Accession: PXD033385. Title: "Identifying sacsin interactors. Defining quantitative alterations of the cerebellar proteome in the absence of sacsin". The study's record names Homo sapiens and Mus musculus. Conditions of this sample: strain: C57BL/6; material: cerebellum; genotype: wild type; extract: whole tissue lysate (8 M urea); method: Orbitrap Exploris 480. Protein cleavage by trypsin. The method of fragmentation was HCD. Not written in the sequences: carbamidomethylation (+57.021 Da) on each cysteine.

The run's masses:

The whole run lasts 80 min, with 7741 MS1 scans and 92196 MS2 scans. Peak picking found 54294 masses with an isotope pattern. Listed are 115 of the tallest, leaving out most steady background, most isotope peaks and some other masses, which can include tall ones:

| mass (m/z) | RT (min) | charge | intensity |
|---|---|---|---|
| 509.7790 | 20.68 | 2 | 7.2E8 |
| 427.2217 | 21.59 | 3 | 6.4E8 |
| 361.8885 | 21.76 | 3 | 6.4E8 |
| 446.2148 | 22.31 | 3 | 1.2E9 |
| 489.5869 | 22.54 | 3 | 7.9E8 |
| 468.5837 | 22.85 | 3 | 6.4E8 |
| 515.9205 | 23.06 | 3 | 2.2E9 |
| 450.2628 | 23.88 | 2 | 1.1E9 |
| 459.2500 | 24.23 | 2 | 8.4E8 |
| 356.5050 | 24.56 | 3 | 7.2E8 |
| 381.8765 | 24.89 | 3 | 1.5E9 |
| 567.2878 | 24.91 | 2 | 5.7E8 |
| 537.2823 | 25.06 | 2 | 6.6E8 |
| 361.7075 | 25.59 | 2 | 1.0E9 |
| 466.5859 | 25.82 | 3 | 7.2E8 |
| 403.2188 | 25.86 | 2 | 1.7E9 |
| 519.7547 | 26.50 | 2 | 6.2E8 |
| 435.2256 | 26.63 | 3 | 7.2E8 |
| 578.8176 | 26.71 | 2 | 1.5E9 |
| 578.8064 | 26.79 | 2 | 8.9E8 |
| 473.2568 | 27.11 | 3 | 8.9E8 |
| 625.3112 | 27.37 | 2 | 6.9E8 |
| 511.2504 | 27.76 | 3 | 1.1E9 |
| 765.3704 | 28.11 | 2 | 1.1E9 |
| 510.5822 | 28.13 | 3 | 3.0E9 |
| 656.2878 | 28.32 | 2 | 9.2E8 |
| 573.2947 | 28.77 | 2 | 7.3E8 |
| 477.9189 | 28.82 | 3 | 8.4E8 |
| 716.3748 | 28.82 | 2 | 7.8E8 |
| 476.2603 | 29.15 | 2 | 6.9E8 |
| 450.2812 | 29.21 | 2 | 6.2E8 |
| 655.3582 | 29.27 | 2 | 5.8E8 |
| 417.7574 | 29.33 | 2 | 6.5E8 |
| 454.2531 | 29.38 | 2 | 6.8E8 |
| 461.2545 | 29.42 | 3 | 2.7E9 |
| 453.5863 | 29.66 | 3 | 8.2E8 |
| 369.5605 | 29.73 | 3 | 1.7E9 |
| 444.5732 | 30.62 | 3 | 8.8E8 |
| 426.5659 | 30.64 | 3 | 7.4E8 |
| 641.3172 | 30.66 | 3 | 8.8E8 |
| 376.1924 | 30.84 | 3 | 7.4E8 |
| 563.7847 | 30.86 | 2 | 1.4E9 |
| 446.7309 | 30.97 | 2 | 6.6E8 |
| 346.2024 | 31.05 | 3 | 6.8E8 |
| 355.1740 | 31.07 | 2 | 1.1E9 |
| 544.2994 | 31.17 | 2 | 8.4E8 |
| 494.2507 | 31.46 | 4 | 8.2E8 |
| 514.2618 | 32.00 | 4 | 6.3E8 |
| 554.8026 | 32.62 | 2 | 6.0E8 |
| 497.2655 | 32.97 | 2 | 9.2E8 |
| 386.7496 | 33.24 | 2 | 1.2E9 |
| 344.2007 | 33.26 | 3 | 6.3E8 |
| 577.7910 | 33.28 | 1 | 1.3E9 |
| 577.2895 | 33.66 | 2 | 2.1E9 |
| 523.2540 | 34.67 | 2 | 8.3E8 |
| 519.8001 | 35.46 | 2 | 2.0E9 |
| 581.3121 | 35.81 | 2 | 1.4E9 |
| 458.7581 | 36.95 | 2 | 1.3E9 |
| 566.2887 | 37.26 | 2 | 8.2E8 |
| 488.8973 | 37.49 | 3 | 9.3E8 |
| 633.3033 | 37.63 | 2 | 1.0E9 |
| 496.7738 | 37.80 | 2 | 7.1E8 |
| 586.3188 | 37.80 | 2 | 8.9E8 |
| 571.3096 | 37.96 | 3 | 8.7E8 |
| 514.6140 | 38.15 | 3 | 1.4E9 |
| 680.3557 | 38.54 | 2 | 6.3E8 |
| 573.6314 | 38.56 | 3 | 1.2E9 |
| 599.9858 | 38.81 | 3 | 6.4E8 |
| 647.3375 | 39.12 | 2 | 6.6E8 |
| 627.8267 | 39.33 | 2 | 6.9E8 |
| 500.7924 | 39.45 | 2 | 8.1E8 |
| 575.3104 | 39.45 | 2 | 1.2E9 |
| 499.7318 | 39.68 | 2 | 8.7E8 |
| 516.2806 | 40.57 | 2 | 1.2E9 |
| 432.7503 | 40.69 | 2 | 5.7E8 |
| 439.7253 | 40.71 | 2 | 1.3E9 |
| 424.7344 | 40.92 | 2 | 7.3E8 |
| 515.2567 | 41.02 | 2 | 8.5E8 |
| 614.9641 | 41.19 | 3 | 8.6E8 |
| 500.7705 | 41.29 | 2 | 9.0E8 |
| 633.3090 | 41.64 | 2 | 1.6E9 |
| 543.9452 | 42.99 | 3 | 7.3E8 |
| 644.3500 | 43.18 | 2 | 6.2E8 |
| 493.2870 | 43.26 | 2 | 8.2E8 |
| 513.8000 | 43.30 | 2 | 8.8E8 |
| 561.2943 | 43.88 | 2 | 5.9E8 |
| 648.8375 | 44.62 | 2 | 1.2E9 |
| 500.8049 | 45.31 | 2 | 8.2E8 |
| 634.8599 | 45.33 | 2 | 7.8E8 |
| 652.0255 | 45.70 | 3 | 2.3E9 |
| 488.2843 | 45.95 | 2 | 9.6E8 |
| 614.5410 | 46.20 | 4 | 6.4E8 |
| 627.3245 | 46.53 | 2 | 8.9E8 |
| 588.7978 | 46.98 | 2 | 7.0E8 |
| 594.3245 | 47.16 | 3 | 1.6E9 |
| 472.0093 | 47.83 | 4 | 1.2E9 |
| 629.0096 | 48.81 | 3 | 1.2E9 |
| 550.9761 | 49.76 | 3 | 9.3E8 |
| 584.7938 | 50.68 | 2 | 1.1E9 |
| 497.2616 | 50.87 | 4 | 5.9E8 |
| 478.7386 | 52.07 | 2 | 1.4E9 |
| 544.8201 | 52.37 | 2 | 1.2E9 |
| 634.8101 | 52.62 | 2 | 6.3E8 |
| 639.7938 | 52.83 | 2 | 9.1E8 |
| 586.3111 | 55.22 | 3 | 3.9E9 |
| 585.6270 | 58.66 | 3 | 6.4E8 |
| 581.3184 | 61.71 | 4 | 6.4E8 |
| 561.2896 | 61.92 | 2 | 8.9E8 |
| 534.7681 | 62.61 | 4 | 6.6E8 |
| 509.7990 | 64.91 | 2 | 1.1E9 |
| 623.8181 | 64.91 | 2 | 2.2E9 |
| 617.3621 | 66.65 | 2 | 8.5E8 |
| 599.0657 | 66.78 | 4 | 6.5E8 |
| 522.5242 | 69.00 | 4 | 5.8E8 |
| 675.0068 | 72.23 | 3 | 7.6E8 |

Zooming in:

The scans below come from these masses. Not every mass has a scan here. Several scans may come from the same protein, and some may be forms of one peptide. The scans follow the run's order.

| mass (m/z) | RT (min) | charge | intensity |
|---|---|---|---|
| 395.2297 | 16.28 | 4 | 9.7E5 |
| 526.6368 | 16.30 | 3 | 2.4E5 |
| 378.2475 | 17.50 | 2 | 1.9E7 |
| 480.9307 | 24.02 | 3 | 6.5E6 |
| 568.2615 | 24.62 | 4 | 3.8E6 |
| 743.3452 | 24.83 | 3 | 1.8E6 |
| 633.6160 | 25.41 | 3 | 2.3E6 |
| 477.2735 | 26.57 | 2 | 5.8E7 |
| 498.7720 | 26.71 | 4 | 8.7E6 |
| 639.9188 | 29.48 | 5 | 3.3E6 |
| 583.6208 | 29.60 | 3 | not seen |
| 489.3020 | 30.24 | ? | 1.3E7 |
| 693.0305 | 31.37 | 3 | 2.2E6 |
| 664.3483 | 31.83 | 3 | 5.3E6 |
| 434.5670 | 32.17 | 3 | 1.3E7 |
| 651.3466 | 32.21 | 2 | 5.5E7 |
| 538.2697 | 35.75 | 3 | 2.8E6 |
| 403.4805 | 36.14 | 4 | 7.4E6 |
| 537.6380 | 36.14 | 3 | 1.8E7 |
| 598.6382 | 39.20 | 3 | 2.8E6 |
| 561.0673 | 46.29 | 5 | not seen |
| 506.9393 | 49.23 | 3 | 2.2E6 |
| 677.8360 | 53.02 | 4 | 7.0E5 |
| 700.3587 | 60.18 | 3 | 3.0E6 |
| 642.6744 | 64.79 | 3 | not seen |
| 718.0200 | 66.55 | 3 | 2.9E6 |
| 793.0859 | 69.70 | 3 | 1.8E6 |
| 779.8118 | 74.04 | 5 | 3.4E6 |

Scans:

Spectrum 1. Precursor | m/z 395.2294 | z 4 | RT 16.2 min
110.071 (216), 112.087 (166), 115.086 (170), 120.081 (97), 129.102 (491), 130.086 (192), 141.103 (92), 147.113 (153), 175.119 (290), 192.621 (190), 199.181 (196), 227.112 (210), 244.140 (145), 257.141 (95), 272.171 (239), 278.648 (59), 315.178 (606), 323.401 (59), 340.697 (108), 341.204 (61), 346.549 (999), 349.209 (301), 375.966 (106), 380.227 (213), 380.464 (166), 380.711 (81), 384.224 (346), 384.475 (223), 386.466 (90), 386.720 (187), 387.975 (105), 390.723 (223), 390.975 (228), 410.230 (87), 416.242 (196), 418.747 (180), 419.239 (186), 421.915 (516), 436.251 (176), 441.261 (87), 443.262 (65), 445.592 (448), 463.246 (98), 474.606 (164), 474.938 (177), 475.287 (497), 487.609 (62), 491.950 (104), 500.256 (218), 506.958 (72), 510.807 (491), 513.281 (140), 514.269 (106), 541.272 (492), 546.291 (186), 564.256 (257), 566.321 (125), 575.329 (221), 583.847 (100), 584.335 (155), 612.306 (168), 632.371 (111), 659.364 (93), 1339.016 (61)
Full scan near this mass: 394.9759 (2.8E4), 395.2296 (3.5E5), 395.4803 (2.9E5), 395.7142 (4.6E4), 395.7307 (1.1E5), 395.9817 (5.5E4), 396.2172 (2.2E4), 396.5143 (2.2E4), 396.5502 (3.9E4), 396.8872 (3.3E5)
Call: SRAPEALRPTARPR (confidence 99%)
Source protein: Voltage-dependent P/Q-type calcium channel subunit alpha-1A (Cacna1a, P97445)
Peaks accounted for:
- 112.087: R-NH3 immonium
- 175.119: y1
- 227.112: b2-NH3
- 244.140: b2
- 272.171: y2
- 315.178: b3
- 340.697: y6-NH3++
- 346.549: y9+++
- 349.209: y6++
- 390.723: prec-H2O++++
- 390.975: prec-NH3++++
- 418.747: y7-NH3++
- 421.915: y11+++
- 436.251: b12+++
- 445.592: y12+++
- 475.287: y8-NH3++
- 510.807: y9-NH3++
- 513.281: a5
- 541.272: b5
- 575.329: y10-NH3++
- 583.847: y10++
- 612.306: b6
- 632.371: y11++

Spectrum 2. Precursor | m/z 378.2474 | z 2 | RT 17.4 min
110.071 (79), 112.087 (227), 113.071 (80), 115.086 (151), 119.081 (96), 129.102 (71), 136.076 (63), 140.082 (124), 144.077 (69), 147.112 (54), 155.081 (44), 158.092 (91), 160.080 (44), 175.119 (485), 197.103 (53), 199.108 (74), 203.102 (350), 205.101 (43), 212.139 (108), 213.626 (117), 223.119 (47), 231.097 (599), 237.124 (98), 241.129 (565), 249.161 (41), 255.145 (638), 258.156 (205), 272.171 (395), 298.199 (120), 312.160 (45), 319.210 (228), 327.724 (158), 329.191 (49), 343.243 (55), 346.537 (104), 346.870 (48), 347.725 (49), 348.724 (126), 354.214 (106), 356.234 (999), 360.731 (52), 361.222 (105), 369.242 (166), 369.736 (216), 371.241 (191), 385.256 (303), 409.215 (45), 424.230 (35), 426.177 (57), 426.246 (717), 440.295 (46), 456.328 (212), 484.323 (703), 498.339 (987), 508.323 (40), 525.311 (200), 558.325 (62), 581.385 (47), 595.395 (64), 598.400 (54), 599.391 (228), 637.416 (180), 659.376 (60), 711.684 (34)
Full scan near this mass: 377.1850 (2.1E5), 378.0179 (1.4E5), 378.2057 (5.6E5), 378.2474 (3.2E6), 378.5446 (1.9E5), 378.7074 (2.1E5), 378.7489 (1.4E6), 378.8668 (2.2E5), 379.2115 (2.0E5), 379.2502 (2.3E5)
Call: GLGKKPR (confidence 35%); AGVKKPR (confidence 15%); KGKLGPR (confidence 5%); something else (confidence 45%)
Fragments explained for the leading candidate:
- 112.087: R-NH3 immonium
- 158.092: y1-NH3
- 175.119: y1
- 255.145: y2-NH3
- 272.171: y2
- 369.242: prec-H2O++
- 369.736: prec-NH3++
- 456.328: a5
- 484.323: b5

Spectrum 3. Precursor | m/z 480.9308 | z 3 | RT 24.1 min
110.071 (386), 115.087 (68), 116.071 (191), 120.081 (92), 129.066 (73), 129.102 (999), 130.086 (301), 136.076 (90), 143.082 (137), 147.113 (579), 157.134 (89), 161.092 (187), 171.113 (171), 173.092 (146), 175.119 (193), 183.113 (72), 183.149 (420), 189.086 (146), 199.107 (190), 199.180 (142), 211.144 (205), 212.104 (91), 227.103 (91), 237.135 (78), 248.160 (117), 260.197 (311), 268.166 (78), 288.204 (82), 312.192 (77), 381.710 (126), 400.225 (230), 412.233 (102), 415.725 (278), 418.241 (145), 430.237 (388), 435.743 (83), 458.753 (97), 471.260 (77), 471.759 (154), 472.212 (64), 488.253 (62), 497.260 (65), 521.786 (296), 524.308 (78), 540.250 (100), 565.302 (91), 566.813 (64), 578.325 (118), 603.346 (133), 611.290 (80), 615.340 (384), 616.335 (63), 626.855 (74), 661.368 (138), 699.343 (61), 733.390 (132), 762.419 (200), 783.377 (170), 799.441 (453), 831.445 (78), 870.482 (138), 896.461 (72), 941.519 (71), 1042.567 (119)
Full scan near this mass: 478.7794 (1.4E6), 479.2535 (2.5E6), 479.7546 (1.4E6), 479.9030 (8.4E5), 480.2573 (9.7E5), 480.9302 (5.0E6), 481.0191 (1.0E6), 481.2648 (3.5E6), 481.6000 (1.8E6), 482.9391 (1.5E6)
Call: STPLTAAPGGRGDLK (confidence 99%)
Source protein: Vesicle transport through interaction with t-SNAREs homolog 1B (Vti1b, O88384)
Peaks accounted for:
- 129.102: y1-H2O
- 130.086: y1-NH3
- 147.113: y1
- 161.092: a2
- 189.086: b2
- 212.104: PGG internal
- 260.197: y2
- 312.192: TPL internal
- 400.225: y8++
- 418.241: y13+++
- 435.743: y9++
- 471.260: y10++
- 521.786: y11++
- 540.250: PGGRGD internal
- 578.325: y12++
- 626.855: y13++
- 799.441: y8
- 870.482: y9
- 941.519: y10
- 1042.567: y11

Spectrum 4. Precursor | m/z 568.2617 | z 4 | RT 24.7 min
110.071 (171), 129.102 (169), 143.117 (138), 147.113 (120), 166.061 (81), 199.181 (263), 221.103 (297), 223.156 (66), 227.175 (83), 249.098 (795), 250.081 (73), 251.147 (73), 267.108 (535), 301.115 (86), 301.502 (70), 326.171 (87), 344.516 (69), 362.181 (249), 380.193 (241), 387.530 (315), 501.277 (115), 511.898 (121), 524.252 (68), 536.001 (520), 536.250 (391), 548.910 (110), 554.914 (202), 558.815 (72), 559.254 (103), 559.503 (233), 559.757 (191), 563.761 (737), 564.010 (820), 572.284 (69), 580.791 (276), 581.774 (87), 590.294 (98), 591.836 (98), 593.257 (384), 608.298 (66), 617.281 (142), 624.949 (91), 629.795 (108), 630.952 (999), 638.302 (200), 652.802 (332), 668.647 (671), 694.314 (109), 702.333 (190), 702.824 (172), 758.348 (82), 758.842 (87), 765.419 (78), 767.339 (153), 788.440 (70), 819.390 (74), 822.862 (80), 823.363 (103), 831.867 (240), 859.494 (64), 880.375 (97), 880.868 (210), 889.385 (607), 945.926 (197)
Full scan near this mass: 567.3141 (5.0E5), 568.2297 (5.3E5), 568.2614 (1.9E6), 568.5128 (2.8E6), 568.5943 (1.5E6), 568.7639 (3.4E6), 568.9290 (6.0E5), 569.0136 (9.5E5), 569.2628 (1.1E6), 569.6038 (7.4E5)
Call: EHLLDEEEDEEEARRQSR (confidence 99%)
Source protein: WD repeat-containing protein 7 (Wdr7, Q920I9)
Peaks accounted for:
- 110.071: H immonium
- 199.181: LL-CO internal
- 227.175: LL internal
- 249.098: b2-H2O
- 267.108: b2
- 301.502: y7+++
- 344.516: y8+++
- 362.181: b3-H2O
- 380.193: b3
- 387.530: y9+++
- 511.898: y12+++
- 536.001: y17++++
- 536.250: y17++++ iso1
- 554.914: y13+++
- 563.761: prec-H2O++++
- 564.010: prec-NH3++++
- 572.284: y9-NH3++
- 580.791: y9++
- 590.294: b5-H2O
- 593.257: y14+++
- 608.298: b5
- 629.795: y10-NH3++
- 630.952: y15+++
- 638.302: y10++
- 668.647: y16+++
- 694.314: y11-NH3++
- 702.824: y11++
- 758.348: y12-H2O++
- 758.842: y12-NH3++
- 767.339: y12++
- 822.862: y13-H2O++
- 823.363: y13-NH3++
- 831.867: y13++
- 880.375: y14-H2O++
- 880.868: y14-NH3++
- 889.385: y14++
- 945.926: y15++

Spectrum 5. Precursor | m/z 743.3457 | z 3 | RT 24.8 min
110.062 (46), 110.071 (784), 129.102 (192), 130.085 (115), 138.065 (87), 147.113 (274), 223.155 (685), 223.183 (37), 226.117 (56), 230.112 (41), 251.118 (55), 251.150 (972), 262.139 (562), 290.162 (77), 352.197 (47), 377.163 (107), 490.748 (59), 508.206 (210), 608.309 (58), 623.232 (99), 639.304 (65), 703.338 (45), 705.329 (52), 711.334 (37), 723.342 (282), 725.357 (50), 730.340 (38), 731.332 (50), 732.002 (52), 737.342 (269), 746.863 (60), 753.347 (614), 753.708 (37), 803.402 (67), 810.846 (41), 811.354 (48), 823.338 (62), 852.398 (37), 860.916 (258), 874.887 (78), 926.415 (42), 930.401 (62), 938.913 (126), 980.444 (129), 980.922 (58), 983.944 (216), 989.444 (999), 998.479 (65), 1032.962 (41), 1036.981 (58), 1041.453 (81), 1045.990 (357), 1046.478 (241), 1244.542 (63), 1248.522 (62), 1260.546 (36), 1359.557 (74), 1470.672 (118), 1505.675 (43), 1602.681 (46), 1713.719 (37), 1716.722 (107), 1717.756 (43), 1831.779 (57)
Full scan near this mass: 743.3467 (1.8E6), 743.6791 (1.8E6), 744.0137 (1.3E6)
Call: HLTQQDTRPAEQSLDMDDK (confidence 99%)
Source protein: Band 4.1-like protein 1 (Epb41l1, Q9Z2H5)
Peaks accounted for:
- 110.071: H immonium
- 129.102: y1-H2O
- 130.085: y1-NH3
- 147.113: y1
- 223.155: a2
- 230.112: TQ internal
- 251.150: b2
- 262.139: y2
- 352.197: b3
- 377.163: y3
- 490.748: b8++
- 508.206: y4
- 608.309: b5
- 623.232: y5
- 639.304: b11++
- 703.338: b12++
- 705.329: b6-H2O
- 723.342: b6
- 737.342: prec-H2O+++
- 746.863: b13++
- 753.347: y13++
- 803.402: b14++
- 810.846: y14++
- 811.354: y14++ iso1
- 823.338: y7
- 852.398: b15-NH3++
- 860.916: b15++
- 874.887: y15++
- 930.401: y16-NH3++
- 938.913: y16++
- 980.444: y17-H2O++
- 980.922: y17-NH3++
- 983.944: b17++
- 989.444: y17++
- 1032.962: b18-NH3++
- 1036.981: y18-H2O++
- 1041.453: b18++
- 1045.990: y18++
- 1248.522: y11
- 1505.675: y13
- 1602.681: y14-H2O

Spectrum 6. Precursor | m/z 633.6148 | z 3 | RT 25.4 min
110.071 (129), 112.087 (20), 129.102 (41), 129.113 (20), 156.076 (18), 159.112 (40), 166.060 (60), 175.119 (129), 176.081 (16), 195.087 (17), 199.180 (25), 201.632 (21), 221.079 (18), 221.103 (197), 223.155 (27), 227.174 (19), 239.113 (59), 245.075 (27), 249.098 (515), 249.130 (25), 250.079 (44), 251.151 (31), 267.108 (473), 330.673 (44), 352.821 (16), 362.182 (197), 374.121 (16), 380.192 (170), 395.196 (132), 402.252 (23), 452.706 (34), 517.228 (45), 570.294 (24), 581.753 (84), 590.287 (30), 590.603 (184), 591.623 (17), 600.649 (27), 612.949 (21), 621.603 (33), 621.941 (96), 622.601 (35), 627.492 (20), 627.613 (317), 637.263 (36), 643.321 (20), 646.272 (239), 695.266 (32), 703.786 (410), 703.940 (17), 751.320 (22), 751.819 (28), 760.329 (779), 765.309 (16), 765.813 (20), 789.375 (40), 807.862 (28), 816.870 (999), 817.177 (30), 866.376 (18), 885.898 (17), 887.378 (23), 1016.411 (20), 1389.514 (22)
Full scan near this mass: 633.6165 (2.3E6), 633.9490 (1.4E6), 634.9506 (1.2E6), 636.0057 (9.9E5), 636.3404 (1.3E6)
Compared with scan 4, the neutral mass is about 371.20 Da lighter. Shared peaks include that scan's b2 and b3. Shifted by that mass, divided by the ion's charge: that scan's y9++ to 395.196 (y6++ here), y10++ to 452.706 (y7++ here), y11++ to 517.228 (y8++ here), y12++ to 581.753 (y9++ here), y13++ to 646.272 (y10++ here).
Call: EHLLDEEEDEEEARR (confidence 99%)
Source protein: WD repeat-containing protein 7 (Wdr7, Q920I9)
Peaks accounted for:
- 110.071: H immonium
- 112.087: R-NH3 immonium
- 129.113: R immonium
- 175.119: y1
- 199.180: LL-CO internal
- 201.632: y3++
- 223.155: HL-CO internal
- 227.174: LL internal
- 239.113: a2
- 245.075: DE internal
- 249.098: b2-H2O
- 251.151: HL internal
- 267.108: b2
- 330.673: y5++
- 362.182: b3-H2O
- 374.121: DEE internal
- 380.192: b3
- 395.196: y6++
- 402.252: y3
- 452.706: y7++
- 517.228: y8++
- 581.753: y9++
- 590.287: b5-H2O
- 590.603: y14+++
- 627.613: prec-H2O+++
- 637.263: y10-H2O++
- 643.321: y5-NH3
- 646.272: y10++
- 695.266: y11-NH3++
- 703.786: y11++
- 751.320: y12-H2O++
- 751.819: y12-NH3++
- 760.329: y12++
- 789.375: y6
- 807.862: y13-H2O++
- 816.870: y13++
- 866.376: b7
- 887.378: y7-NH3

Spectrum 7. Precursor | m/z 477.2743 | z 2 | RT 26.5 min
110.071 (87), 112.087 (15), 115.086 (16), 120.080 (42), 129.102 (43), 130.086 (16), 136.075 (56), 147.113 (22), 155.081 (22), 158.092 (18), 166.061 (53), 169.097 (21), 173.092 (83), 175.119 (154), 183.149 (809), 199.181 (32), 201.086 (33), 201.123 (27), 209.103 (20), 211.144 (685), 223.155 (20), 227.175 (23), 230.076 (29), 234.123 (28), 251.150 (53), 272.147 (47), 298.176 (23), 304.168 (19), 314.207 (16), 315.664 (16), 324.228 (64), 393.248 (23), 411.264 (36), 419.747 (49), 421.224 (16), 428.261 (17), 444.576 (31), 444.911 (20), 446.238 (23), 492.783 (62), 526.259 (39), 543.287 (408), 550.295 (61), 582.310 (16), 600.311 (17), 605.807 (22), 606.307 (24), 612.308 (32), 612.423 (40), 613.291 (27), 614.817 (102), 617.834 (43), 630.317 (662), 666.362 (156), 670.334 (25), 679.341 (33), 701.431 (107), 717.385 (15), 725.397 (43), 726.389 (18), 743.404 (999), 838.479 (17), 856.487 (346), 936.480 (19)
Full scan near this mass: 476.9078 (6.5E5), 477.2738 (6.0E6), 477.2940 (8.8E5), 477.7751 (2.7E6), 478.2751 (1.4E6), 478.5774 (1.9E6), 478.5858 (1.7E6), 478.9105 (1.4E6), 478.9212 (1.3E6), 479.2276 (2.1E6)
Call: PLISPAAER (confidence 99%)
Source protein: Electrogenic sodium bicarbonate cotransporter 1 (Slc4a4, O88343)
Peaks accounted for:
- 112.087: R-NH3 immonium
- 158.092: y1-NH3
- 169.097: PA internal
- 173.092: AE-CO internal
- 175.119: y1
- 183.149: a2
- 199.181: LI-CO internal
- 201.086: AE internal
- 201.123: IS internal
- 211.144: b2
- 227.175: LI internal
- 272.147: y5++
- 298.176: ISP internal
- 314.207: LIS internal
- 315.664: y6++
- 324.228: b3
- 393.248: b4-H2O
- 411.264: b4
- 446.238: y4
- 526.259: y5-NH3
- 543.287: y5
- 612.308: y6-H2O
- 613.291: y6-NH3
- 630.317: y6
- 725.397: y7-H2O
- 743.404: y7
- 838.479: y8-H2O
- 856.487: y8

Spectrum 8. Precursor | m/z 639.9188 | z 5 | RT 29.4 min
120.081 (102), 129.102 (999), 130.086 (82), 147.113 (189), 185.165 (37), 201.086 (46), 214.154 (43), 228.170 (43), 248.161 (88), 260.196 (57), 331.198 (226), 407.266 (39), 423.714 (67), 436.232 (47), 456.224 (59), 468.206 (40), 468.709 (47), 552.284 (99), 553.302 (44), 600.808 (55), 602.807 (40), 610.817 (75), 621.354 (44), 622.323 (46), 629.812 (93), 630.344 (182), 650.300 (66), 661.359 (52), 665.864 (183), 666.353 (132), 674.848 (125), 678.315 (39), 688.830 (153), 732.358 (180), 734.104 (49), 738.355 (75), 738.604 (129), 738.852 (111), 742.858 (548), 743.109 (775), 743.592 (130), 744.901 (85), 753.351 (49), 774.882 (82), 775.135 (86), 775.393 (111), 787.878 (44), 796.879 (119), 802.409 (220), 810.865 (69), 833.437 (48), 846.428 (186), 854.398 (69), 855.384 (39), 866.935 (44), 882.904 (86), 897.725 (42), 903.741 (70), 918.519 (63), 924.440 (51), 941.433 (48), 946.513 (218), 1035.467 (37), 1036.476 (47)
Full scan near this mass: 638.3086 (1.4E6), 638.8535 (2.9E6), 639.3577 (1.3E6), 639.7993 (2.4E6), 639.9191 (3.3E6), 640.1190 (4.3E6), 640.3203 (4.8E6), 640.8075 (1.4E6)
Call: VKPPRPRAPESDTGDEDQDQERDAVFLK (confidence 90%)
Source protein: a variant or close relative of Band 4.1-like protein 1 (Epb41l1, Q9Z2H5)
Peaks accounted for:
- 120.081: F immonium
- 129.102: y1-H2O
- 130.086: y1-NH3
- 147.113: y1
- 228.170: b2
- 260.196: y2
- 407.266: y3
- 553.302: y9++
- 610.817: y10++
- 665.864: b12++
- 674.848: y11++
- 732.358: y12++
- 744.901: b14++
- 787.878: y13-H2O++
- 796.879: y13++
- 802.409: b15++
- 854.398: y14++
- 866.935: b16++
- 882.904: y15++
- 924.440: b17++

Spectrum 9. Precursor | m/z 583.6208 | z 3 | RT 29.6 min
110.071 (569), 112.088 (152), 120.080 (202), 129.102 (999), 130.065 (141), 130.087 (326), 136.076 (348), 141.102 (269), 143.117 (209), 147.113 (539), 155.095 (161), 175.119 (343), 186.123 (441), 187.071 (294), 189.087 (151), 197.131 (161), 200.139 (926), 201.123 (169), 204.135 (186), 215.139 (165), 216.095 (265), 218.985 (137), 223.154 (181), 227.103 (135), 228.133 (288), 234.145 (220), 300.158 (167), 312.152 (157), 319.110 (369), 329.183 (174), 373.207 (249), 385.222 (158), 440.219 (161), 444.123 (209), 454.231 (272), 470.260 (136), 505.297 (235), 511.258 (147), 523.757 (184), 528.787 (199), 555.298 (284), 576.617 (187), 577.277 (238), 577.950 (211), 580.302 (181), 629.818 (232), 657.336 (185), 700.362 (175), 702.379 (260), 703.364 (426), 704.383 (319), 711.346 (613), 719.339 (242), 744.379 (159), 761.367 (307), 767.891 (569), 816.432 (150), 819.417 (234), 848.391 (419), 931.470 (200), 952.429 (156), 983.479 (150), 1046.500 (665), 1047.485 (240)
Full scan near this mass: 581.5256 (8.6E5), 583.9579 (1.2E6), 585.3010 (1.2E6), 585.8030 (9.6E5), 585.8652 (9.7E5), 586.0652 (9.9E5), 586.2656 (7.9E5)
Call: NLTSSSLN[Deamidated]DISDKPEK (confidence 99%)
Source protein: Electrogenic sodium bicarbonate cotransporter 1 (Slc4a4, O88343)
Peaks accounted for:
- 129.102: y1-H2O
- 130.087: y1-NH3
- 147.113: y1
- 200.139: a2
- 228.133: b2
- 300.158: y5-NH3++
- 312.152: b3-NH3
- 329.183: b3
- 373.207: y3
- 523.757: y9++
- 577.950: prec-NH3+++
- 580.302: y10++
- 703.364: b7
- 761.367: y14++
- 816.432: y7
- 931.470: y8
- 1046.500: b10

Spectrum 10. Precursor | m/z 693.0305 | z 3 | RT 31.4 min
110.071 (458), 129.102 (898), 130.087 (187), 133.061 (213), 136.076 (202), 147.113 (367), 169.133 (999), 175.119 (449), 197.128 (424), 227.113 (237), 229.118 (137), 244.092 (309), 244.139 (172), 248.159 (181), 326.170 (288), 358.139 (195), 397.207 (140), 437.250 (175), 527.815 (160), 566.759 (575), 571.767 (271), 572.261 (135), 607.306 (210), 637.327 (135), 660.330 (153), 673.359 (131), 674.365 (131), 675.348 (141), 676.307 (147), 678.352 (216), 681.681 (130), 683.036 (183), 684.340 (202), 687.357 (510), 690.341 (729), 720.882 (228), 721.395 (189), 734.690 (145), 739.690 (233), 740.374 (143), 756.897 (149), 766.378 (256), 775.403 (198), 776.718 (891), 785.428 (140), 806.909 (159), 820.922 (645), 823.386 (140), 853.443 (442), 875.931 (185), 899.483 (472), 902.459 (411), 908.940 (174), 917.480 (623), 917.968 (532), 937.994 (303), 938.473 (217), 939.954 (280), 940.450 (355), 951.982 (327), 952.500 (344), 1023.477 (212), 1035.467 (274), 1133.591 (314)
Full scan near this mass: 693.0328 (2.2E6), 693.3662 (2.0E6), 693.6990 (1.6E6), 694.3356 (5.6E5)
Call: SRQGSGVILRQEEAEYVR (confidence 99%)
Source protein: Adapter molecule crk (Crk, Q64010)
Peaks accounted for:
- 136.076: Y immonium
- 175.119: y1
- 227.113: b2-NH3
- 244.139: b2
- 437.250: y3
- 527.815: b10++
- 637.327: y5
- 687.357: prec-NH3+++
- 720.882: b13++
- 766.378: y6
- 785.428: b8
- 820.922: b15++
- 853.443: y15++
- 902.459: b16++
- 917.480: y16++
- 951.982: b17++
- 1023.477: y8

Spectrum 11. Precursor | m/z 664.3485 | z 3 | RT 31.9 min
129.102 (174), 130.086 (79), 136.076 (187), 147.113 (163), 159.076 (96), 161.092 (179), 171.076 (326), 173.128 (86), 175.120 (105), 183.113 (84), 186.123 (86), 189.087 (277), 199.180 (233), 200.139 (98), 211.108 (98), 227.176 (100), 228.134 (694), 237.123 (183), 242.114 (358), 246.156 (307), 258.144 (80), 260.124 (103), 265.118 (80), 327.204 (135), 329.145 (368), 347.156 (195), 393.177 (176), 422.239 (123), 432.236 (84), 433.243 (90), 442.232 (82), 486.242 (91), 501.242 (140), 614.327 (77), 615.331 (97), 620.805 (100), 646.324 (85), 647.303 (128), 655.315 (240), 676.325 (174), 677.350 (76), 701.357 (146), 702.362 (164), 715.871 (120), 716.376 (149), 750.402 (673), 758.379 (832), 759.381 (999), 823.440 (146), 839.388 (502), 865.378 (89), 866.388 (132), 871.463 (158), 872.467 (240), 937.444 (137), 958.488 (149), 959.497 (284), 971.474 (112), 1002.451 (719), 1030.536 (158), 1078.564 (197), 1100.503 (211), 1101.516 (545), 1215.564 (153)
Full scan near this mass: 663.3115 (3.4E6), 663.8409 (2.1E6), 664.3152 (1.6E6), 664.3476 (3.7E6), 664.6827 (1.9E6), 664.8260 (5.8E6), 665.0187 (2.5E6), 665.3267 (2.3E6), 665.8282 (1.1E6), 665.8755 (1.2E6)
Call: TYQVPPVQPASPGSHNALK (confidence 80%); something else (confidence 20%)
Source protein: WD repeat-containing protein 7 (Wdr7, Q920I9), if the peptide is right
Peaks accounted for:
- 129.102: y1-H2O
- 130.086: y1-NH3
- 136.076: Y immonium
- 147.113: y1
- 237.123: a2
- 265.118: b2
- 393.177: b3
- 750.402: y15++
- 823.440: y8
- 1078.564: y11
Probable co-eluting peptide: INVYYNEATGGK, charge 2, m/z 664.83; its peaks: b2 228.134, b3 327.204, y5 433.243, y7 676.325, y8 839.388, y9 1002.451, y10 1101.516, y11 1215.564

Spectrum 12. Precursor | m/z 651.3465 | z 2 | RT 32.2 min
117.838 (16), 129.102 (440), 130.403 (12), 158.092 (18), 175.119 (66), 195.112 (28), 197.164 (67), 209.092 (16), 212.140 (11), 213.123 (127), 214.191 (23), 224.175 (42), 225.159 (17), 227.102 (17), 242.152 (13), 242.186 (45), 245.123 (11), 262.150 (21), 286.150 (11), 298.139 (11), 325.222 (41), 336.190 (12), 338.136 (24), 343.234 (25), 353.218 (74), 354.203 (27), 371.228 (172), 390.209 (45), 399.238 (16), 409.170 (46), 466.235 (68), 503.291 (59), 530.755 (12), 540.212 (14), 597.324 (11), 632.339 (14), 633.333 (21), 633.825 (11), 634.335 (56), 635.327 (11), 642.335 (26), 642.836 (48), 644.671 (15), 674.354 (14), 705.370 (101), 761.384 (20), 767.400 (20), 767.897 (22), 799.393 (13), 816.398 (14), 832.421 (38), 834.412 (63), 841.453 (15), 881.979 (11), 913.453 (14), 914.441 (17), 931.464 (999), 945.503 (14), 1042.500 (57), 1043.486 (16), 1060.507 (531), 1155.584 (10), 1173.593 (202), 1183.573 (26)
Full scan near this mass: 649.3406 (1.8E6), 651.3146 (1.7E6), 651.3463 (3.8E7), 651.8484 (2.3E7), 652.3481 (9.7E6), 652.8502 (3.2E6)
Call: KIEPEAMLQSR (confidence 99%)
Source protein: Band 4.1-like protein 1 (Epb41l1, Q9Z2H5)
Peaks accounted for:
- 158.092: y1-NH3
- 175.119: y1
- 209.092: EP-H2O internal
- 214.191: a2
- 224.175: b2-H2O
- 225.159: b2-NH3
- 227.102: EP internal
- 242.186: b2
- 245.123: y2-NH3
- 262.150: y2
- 298.139: PEA internal
- 343.234: a3
- 353.218: b3-H2O
- 354.203: b3-NH3
- 371.228: b3
- 390.209: y3
- 466.235: y8++
- 503.291: y4
- 530.755: y9++
- 597.324: b5
- 634.335: y5
- 642.335: prec-H2O++
- 642.836: prec-NH3++
- 705.370: y6
- 799.393: b7
- 816.398: y7-H2O
- 834.412: y7
- 913.453: y8-H2O
- 914.441: y8-NH3
- 931.464: y8
- 1042.500: y9-H2O
- 1043.486: y9-NH3
- 1060.507: y9
- 1155.584: y10-H2O
- 1173.593: y10

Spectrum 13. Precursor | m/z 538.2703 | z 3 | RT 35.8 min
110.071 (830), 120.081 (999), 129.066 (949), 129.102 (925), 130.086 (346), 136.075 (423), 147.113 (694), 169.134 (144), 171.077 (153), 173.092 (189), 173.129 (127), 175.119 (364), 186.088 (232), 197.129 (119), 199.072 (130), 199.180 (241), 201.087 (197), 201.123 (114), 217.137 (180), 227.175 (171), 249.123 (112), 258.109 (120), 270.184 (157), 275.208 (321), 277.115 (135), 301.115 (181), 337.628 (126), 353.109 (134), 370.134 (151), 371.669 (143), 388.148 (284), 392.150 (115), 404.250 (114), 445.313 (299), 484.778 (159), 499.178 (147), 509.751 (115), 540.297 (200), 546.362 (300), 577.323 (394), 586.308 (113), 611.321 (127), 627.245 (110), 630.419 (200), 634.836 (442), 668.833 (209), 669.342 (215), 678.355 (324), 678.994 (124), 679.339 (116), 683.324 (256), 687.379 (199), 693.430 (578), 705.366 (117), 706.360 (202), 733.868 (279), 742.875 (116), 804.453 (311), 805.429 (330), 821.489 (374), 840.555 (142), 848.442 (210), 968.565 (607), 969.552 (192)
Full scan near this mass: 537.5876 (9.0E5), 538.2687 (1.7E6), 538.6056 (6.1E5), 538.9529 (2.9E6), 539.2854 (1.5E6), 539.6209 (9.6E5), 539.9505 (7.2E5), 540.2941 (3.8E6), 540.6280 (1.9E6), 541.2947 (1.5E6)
Call: GAESDGQFQFTGIKK (confidence 99%)
Source protein: ATP synthase F(0) complex subunit k, mitochondrial (Atp5mk, Q78IK2)
Peaks accounted for:
- 120.081: F immonium
- 129.066: b2
- 129.102: y1-H2O
- 130.086: y1-NH3
- 147.113: y1
- 173.092: AE-CO internal
- 186.088: GQ internal
- 201.087: AE internal
- 249.123: FT internal
- 258.109: b3
- 275.208: y2
- 301.115: DGQ internal
- 388.148: SDGQ internal
- 445.313: y4
- 484.778: y8++
- 499.178: b6-H2O
- 540.297: y9-NH3++
- 546.362: y5
- 577.323: y10++
- 634.836: y11++
- 669.342: y12-H2O++
- 678.355: y12++
- 693.430: y6
- 733.868: y13-H2O++
- 742.875: y13++
- 821.489: y7
- 968.565: y8

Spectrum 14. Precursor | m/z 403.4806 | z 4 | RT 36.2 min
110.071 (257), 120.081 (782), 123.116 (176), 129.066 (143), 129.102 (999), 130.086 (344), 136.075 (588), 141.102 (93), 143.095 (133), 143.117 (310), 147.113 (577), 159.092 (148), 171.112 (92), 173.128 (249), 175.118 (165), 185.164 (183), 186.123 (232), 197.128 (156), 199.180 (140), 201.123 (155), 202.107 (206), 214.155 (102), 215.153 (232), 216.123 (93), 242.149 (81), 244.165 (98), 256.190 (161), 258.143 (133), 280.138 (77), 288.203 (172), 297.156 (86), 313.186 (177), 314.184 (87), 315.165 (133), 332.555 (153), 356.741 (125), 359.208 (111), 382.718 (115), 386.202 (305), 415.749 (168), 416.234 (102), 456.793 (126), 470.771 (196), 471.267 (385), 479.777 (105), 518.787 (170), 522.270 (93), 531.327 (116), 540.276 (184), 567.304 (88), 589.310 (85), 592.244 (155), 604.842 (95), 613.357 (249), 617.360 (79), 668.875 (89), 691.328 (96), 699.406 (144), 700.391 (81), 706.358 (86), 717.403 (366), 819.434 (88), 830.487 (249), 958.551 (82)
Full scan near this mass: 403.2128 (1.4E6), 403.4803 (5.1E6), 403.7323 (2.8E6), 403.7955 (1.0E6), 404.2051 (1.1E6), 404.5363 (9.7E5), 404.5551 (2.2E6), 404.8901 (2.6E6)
Call: AGKEPGLQIWRVEK (confidence 99%)
Source protein: Gelsolin (Gsn, P13020)
Peaks accounted for:
- 120.081: b3-H2O++
- 129.066: b2
- 129.102: y1-H2O
- 130.086: y1-NH3
- 143.117: GL-CO internal
- 147.113: y1
- 159.092: W immonium
- 171.112: GL internal
- 186.123: GK internal
- 214.155: LQ-CO internal
- 242.149: LQ internal
- 258.143: y2-H2O
- 297.156: GKE-H2O internal
- 315.165: GKE internal
- 359.208: y5++
- 386.202: b4
- 415.749: y6++
- 470.771: y7-H2O++
- 471.267: y7-NH3++
- 479.777: y7++
- 522.270: b6-H2O
- 531.327: y4
- 540.276: b6
- 604.842: y10-NH3++
- 613.357: y10++
- 668.875: y11-H2O++
- 717.403: y5
- 830.487: y6
- 958.551: y7

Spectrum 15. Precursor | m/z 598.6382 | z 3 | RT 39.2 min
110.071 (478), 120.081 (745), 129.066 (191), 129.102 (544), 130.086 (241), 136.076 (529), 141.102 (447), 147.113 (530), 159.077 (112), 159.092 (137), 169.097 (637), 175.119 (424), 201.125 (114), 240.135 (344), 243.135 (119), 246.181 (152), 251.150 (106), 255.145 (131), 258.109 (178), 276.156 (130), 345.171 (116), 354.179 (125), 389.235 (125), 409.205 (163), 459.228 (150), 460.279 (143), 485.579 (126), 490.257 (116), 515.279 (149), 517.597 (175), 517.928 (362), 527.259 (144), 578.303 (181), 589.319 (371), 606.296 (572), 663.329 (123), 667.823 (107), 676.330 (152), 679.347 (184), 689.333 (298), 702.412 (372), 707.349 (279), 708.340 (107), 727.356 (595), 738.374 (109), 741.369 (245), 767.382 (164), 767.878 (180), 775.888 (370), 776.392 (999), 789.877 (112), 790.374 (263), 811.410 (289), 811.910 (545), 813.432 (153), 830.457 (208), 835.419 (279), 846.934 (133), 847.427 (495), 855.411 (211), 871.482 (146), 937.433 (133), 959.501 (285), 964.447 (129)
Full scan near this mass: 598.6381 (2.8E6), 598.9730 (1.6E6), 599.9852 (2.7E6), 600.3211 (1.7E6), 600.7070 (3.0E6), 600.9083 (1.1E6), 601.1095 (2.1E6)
Call: NRTSFTQEQIEALEK (confidence 99%)
Source protein: Paired box protein Pax-6 (Pax6, P63015)
Peaks accounted for:
- 120.081: F immonium
- 129.102: y1-H2O
- 130.086: y1-NH3
- 147.113: y1
- 276.156: y2
- 345.171: b6-H2O++
- 354.179: b6++
- 389.235: y3
- 409.205: b7-H2O++
- 459.228: b4
- 460.279: y4
- 578.303: a5
- 589.319: y5
- 606.296: b5
- 667.823: b11++
- 679.347: a6
- 689.333: b6-H2O
- 702.412: y6
- 707.349: b6
- 813.432: y7-NH3
- 830.457: y7
- 835.419: b7
- 959.501: y8
- 964.447: b8

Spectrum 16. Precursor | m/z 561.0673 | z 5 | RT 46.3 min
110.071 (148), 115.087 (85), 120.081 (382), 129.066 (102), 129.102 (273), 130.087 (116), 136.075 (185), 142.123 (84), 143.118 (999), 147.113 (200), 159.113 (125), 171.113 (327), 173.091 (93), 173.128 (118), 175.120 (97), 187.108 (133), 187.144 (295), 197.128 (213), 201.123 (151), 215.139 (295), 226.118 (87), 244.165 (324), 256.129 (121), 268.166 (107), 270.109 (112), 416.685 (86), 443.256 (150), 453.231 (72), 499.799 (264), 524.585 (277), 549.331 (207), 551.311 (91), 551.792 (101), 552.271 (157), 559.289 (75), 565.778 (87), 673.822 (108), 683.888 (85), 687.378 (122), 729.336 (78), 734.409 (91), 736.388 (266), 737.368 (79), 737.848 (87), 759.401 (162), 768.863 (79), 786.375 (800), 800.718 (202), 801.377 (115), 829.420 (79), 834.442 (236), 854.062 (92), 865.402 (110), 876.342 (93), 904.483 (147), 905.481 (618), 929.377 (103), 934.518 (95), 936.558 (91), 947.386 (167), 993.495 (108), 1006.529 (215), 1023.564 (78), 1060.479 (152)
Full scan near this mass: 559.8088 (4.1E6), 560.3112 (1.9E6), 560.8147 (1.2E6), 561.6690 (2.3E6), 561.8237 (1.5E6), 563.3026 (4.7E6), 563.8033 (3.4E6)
Call: GLACEERDVSLPQSEHKEPWFMR (confidence 99%)
Source protein: Ganglioside-induced differentiation-associated protein 1-like 1 (Gdap1l1, Q8VE33)
Peaks accounted for:
- 110.071: H immonium
- 120.081: F immonium
- 143.118: a2
- 171.113: b2
- 175.120: y1
- 453.231: y3
- 524.585: y12+++
- 565.778: y8++
- 673.822: y10++
- 729.336: y11-NH3++
- 737.848: y11++
- 786.375: y12++
- 800.718: y19+++
- 854.062: y20+++
- 865.402: y6
- 993.495: y7

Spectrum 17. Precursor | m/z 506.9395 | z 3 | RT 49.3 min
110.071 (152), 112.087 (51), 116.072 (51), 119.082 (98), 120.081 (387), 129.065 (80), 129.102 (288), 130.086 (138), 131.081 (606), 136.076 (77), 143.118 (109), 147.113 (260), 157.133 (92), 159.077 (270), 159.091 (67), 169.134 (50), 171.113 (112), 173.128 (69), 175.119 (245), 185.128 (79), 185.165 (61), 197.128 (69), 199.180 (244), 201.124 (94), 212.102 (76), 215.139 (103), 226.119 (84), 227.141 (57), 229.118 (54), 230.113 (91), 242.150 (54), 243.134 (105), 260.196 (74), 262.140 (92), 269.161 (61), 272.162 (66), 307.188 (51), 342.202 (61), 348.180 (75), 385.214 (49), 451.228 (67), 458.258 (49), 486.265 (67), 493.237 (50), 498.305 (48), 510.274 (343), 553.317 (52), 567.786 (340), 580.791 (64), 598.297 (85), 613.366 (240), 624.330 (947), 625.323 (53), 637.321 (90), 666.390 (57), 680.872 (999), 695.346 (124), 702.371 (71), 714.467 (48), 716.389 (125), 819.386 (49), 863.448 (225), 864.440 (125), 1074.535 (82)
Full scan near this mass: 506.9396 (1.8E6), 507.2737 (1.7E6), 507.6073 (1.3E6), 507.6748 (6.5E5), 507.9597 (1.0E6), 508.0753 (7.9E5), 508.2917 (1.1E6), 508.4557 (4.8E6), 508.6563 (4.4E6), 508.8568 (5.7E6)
Call: SALIDRPAPFFER (confidence 99%)
Source protein: Band 4.1-like protein 1 (Epb41l1, Q9Z2H5)
Peaks accounted for:
- 112.087: R-NH3 immonium
- 120.081: F immonium
- 131.081: a2
- 157.133: AL-CO internal
- 159.077: b2
- 175.119: y1
- 185.128: AL internal
- 201.124: ID-CO internal
- 226.119: y3++
- 229.118: ID internal
- 272.162: b3
- 342.202: LID internal
- 348.180: y5++
- 451.228: y3
- 498.305: LIDR internal
- 510.274: y8++
- 567.786: y9++
- 598.297: y4
- 624.330: y10++
- 680.872: y11++
- 695.346: y5
- 716.389: y12++
- 863.448: y7

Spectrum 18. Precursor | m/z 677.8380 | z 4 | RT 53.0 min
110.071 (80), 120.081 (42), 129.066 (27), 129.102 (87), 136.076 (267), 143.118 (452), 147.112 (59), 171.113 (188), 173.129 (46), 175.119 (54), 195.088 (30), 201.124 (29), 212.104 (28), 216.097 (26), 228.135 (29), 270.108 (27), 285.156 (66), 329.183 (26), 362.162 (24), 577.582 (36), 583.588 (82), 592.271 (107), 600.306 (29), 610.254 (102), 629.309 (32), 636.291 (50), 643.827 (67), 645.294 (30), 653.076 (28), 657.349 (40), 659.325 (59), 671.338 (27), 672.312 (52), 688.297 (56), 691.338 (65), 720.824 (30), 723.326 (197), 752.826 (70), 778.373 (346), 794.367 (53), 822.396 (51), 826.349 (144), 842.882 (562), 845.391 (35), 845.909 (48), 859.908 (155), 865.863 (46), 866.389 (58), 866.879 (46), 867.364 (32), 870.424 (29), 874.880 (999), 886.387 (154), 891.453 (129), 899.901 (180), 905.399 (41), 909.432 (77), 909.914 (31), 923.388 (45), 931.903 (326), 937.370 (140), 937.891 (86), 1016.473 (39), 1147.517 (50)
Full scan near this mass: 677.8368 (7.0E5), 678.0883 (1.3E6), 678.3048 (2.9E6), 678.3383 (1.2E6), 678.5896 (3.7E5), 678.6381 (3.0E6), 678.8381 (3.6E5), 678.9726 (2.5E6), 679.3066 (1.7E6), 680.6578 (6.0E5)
Call: HGVFLVRDSSTSPGDYVLSVSENSR (confidence 90%)
Source protein: Adapter molecule crk (Crk, Q64010)
Peaks accounted for:
- 110.071: H immonium
- 120.081: F immonium
- 136.076: Y immonium
- 175.119: y1
- 195.088: b2
- 270.108: PGD internal
- 592.271: y5
- 600.306: b11++
- 643.827: b12++
- 691.338: y6
- 778.373: y7
- 859.908: b16++
- 891.453: y8
- 909.432: b17++
Probable co-eluting peptide: GLNPFERDSMYSQM[Oxidation]WR, charge 3, m/z 678.30; its peaks: b2 171.113, b3 285.156, y4 636.291, y5 723.326, y6 886.387, b10 1147.517

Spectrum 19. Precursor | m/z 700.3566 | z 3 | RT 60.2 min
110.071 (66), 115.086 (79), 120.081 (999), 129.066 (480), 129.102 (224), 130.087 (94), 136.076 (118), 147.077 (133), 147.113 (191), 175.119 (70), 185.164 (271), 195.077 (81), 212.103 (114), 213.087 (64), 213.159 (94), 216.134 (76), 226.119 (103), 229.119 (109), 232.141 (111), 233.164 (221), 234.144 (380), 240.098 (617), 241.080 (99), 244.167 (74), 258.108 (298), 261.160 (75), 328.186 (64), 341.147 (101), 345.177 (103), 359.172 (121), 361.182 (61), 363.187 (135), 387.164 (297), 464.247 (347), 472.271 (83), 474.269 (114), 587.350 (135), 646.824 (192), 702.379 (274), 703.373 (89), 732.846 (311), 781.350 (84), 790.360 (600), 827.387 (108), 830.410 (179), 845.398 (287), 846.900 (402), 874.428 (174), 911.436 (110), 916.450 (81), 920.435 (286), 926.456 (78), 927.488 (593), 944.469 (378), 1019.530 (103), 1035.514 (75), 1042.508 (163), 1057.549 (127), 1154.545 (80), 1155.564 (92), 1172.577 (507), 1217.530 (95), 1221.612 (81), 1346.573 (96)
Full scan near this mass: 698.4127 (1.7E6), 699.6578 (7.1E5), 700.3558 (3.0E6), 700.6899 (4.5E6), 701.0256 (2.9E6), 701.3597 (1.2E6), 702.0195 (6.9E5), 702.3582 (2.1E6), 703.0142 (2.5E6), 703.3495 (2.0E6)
Call: ESIRETEVIDPQDLLEGR (confidence 99%)
Source protein: Syndecan-4 (Sdc4, O35988)
Peaks accounted for:
- 175.119: y1
- 232.141: y2
- 328.186: VID internal
- 341.147: DPQ internal
- 361.182: y3
- 464.247: y8++
- 474.269: y4
- 587.350: y5
- 702.379: y6
- 827.387: b7-H2O
- 845.398: b7
- 926.456: b8-H2O
- 927.488: y8
- 944.469: b8
- 1042.508: y9
- 1057.549: b9
- 1172.577: b10

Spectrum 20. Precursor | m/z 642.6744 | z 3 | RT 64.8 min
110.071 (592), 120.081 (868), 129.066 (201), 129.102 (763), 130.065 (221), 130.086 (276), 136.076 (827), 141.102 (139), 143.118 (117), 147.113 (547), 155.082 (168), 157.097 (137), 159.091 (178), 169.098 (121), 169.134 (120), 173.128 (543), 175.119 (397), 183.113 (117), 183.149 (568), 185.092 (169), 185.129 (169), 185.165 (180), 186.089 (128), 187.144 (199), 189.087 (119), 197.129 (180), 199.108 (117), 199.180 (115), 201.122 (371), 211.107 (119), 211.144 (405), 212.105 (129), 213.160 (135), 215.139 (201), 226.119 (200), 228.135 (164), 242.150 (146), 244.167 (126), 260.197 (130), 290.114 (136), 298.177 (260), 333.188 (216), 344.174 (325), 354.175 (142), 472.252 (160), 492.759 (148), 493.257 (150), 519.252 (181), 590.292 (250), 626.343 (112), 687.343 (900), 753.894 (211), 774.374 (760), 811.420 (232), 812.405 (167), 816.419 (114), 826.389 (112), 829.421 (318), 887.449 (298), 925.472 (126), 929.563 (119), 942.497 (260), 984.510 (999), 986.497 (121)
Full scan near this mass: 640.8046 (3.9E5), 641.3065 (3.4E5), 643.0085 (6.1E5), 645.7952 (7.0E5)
Call: QLANITMGLPLSPAADSAR (confidence 99%)
Source protein: WD repeat-containing protein 7 (Wdr7, Q920I9)
Peaks accounted for:
- 175.119: y1
- 242.150: b2
- 290.114: TMG internal
- 298.177: PLS internal
- 333.188: y3
- 344.174: y7++
- 492.759: y10++
- 493.257: y10++ iso1
- 519.252: y5
- 590.292: y6
- 687.343: y7
- 774.374: y8
- 811.420: b8-H2O
- 829.421: b8
- 925.472: b9-NH3
- 984.510: y10

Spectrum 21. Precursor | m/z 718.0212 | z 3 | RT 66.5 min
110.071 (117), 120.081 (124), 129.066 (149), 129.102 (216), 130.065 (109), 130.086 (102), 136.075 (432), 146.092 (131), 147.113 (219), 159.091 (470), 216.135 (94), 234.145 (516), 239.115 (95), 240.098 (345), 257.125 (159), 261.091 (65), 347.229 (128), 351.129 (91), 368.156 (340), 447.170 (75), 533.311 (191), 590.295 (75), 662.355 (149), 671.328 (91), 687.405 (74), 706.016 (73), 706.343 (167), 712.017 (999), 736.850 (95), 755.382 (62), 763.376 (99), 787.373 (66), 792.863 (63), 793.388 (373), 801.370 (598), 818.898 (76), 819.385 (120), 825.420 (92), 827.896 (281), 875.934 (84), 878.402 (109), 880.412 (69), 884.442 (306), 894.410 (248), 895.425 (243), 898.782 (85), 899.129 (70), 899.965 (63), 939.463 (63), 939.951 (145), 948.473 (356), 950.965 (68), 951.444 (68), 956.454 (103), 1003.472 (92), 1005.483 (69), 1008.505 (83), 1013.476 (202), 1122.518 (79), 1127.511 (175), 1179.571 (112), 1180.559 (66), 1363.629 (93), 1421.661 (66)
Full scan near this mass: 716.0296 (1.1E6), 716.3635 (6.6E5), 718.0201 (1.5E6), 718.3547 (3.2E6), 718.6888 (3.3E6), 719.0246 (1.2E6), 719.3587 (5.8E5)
Call: QQQIERELNGYMEWISK (confidence 99%)
Source protein: Voltage-dependent P/Q-type calcium channel subunit alpha-1A (Cacna1a, P97445)
Peaks accounted for:
- 129.102: y1-H2O
- 130.086: y1-NH3
- 136.075: Y immonium
- 147.113: y1
- 159.091: W immonium
- 216.135: y2-H2O
- 234.145: y2
- 239.115: b2-H2O
- 240.098: b2-NH3
- 257.125: b2
- 261.091: ME internal
- 347.229: y3
- 368.156: b3-NH3
- 447.170: MEW internal
- 533.311: y4
- 590.295: b10-NH3++
- 662.355: y5
- 671.328: b11-H2O++
- 712.017: prec-H2O+++
- 736.850: b12-H2O++
- 763.376: y12++
- 793.388: y6
- 801.370: b13-H2O++
- 818.898: y13-H2O++
- 819.385: y13-NH3++
- 827.896: y13++
- 875.934: y14-NH3++
- 884.442: y14++
- 894.410: b14-H2O++
- 895.425: b7-NH3
- 939.463: y15-H2O++
- 939.951: y15-NH3++
- 948.473: y15++
- 950.965: b15-H2O++
- 951.444: b15-NH3++
- 956.454: y7
- 1003.472: b16++
- 1008.505: b8-NH3
- 1013.476: y8
- 1127.511: y9
- 1179.571: b10-NH3

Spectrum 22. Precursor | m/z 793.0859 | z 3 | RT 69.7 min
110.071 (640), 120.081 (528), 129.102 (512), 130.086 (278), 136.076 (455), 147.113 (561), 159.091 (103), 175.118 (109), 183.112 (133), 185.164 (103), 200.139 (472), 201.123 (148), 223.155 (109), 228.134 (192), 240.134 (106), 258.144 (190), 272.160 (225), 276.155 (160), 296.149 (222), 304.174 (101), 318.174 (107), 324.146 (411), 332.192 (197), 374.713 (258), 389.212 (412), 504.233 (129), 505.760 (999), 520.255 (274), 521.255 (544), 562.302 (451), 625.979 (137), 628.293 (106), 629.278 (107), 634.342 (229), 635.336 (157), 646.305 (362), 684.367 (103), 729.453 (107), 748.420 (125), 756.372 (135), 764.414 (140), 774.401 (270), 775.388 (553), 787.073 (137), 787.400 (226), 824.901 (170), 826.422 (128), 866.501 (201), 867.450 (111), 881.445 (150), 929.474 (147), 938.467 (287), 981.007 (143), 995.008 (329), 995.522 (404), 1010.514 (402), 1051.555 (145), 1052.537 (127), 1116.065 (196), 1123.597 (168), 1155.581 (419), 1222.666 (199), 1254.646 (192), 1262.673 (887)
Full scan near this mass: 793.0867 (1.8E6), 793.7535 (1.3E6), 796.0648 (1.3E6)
Call: HGRGQVLFDLVCEHLNLLEK (confidence 99%)
Source protein: Band 4.1-like protein 1 (Epb41l1, Q9Z2H5)
Peaks accounted for:
- 110.071: H immonium
- 120.081: F immonium
- 129.102: y1-H2O
- 130.086: y1-NH3
- 147.113: y1
- 200.139: QV-CO internal
- 228.134: QV internal
- 258.144: y2-H2O
- 276.155: y2
- 318.174: b6++
- 374.713: b7++
- 505.760: b9++
- 562.302: b10++
- 635.336: b6
- 684.367: y11++
- 729.453: y6
- 748.420: b7
- 756.372: b13++
- 787.073: prec-H2O+++
- 824.901: b14++
- 866.501: y7
- 881.445: b15++
- 938.467: b16++
- 995.008: b17++
- 1010.514: b9
- 1051.555: b18++
- 1116.065: b19++
- 1123.597: b10
- 1155.581: y9
- 1222.666: b11
- 1254.646: y10

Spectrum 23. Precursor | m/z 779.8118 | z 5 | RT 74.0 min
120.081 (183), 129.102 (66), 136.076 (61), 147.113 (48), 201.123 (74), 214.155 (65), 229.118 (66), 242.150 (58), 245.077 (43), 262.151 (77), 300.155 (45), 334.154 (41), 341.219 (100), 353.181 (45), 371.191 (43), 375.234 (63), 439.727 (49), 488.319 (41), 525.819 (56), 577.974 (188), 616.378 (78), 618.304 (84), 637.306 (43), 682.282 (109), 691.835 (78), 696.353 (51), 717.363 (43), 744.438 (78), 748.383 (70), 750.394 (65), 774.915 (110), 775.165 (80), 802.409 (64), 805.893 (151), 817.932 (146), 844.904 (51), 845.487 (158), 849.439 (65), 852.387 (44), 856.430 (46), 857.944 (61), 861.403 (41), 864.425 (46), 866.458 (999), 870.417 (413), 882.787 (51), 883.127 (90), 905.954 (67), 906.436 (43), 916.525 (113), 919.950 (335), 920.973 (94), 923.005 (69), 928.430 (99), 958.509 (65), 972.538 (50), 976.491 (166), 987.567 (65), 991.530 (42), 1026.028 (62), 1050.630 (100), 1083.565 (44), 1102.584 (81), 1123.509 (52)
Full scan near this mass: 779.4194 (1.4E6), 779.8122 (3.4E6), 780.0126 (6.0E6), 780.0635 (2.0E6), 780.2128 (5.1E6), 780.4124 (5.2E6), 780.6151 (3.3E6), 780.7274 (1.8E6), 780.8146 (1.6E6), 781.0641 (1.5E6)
Call: DRHDLIAGIDEFLDEVIVLPPGEWDPTIRIEPPK (confidence 99%)
Source protein: Electrogenic sodium bicarbonate cotransporter 1 (Slc4a4, O88343)
Peaks accounted for:
- 120.081: F immonium
- 129.102: y1-H2O
- 147.113: y1
- 242.150: IAG internal
- 245.077: DE internal
- 341.219: y3
- 439.727: b8++
- 525.819: y9++
- 577.974: y15+++
- 618.304: b11++
- 637.306: b5
- 682.282: PPGEWD internal
- 691.835: b12++
- 748.383: b13++
- 750.394: b6
- 805.893: b14++
- 817.932: y14++
- 857.944: y15-NH3++
- 861.403: b15-H2O++
- 866.458: y15++
- 870.417: b15++
- 919.950: b16++
- 923.005: y16++
- 972.538: y17++
- 976.491: b17++
- 991.530: b9
- 1026.028: b18++
- 1050.630: y9
Probable co-eluting peptide: EVAAFAQFGSDLDAATQQLLSR, charge 3, m/z 780.06; its peaks: b2 229.118, y2 262.151, b3 300.155, b4 371.191, y3 375.234, y4 488.319, y5 616.378, y6 744.438, y7 845.487, b8 864.425, y8 916.525, y10 1102.584, b11 1123.509

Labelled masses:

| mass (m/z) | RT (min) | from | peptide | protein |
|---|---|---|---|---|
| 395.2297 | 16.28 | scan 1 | SRAPEALRPTARPR | Cacna1a |
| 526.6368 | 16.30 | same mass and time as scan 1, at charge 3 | SRAPEALRPTARPR | Cacna1a |
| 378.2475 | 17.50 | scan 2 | GLGKKPR (only a guess) | - |
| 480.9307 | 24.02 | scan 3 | STPLTAAPGGRGDLK | Vti1b |
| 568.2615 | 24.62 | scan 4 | EHLLDEEEDEEEARRQSR | Wdr7 |
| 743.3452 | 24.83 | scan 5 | HLTQQDTRPAEQSLDMDDK | Epb41l1 |
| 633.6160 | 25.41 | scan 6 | EHLLDEEEDEEEARR | Wdr7 |
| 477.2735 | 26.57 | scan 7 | PLISPAAER | Slc4a4 |
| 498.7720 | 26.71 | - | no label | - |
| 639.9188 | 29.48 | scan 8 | VKPPRPRAPESDTGDEDQDQERDAVFLK | a variant or close relative of Epb41l1 |
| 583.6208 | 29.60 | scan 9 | NLTSSSLN[Deamidated]DISDKPEK | Slc4a4 |
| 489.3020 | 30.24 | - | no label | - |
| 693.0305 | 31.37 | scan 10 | SRQGSGVILRQEEAEYVR | Crk |
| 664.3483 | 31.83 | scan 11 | TYQVPPVQPASPGSHNALK (uncertain) | Wdr7, if the peptide is right |
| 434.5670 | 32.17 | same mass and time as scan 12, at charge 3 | KIEPEAMLQSR | Epb41l1 |
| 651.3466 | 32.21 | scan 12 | KIEPEAMLQSR | Epb41l1 |
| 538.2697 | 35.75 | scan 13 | GAESDGQFQFTGIKK | Atp5mk |
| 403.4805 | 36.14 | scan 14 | AGKEPGLQIWRVEK | Gsn |
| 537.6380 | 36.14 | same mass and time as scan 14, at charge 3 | AGKEPGLQIWRVEK | Gsn |
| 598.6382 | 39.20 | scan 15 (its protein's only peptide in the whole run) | NRTSFTQEQIEALEK | Pax6 (rests on one peptide) |
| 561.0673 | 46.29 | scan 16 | GLACEERDVSLPQSEHKEPWFMR | Gdap1l1 |
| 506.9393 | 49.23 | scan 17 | SALIDRPAPFFER | Epb41l1 |
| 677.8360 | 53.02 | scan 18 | HGVFLVRDSSTSPGDYVLSVSENSR | Crk |
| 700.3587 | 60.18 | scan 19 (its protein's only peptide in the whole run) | ESIRETEVIDPQDLLEGR | Sdc4 (rests on one peptide) |
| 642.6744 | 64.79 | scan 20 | QLANITMGLPLSPAADSAR | Wdr7 |
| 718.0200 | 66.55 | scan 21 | QQQIERELNGYMEWISK | Cacna1a |
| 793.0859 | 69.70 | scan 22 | HGRGQVLFDLVCEHLNLLEK | Epb41l1 |
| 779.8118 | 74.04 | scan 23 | DRHDLIAGIDEFLDEVIVLPPGEWDPTIRIEPPK | Slc4a4 |

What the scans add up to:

- Scans 1 and 21: 2 peptides of Voltage-dependent P/Q-type calcium channel subunit alpha-1A (Cacna1a, P97445). These scans cover residues 384-400 and 839-852 of its 2368 residues.
- Scans 4, 6 and 20: 3 peptides of WD repeat-containing protein 7 (Wdr7, Q920I9). These scans cover residues 756-773 and 1234-1252 of its 1489 residues. Scan 11 may belong here too.
- Scans 5, 8, 12, 17 and 22: 5 peptides of Band 4.1-like protein 1 (Epb41l1, Q9Z2H5) or of its close relatives.
- Scans 7, 9 and 23: 3 peptides of Electrogenic sodium bicarbonate cotransporter 1 (Slc4a4, O88343). These scans cover residues 83-91, 252-267 and 362-395 of its 1079 residues.
- Scans 10 and 18: 2 peptides of Adapter molecule crk (Crk, Q64010). These scans cover residues 32-56 and 121-138 of its 304 residues.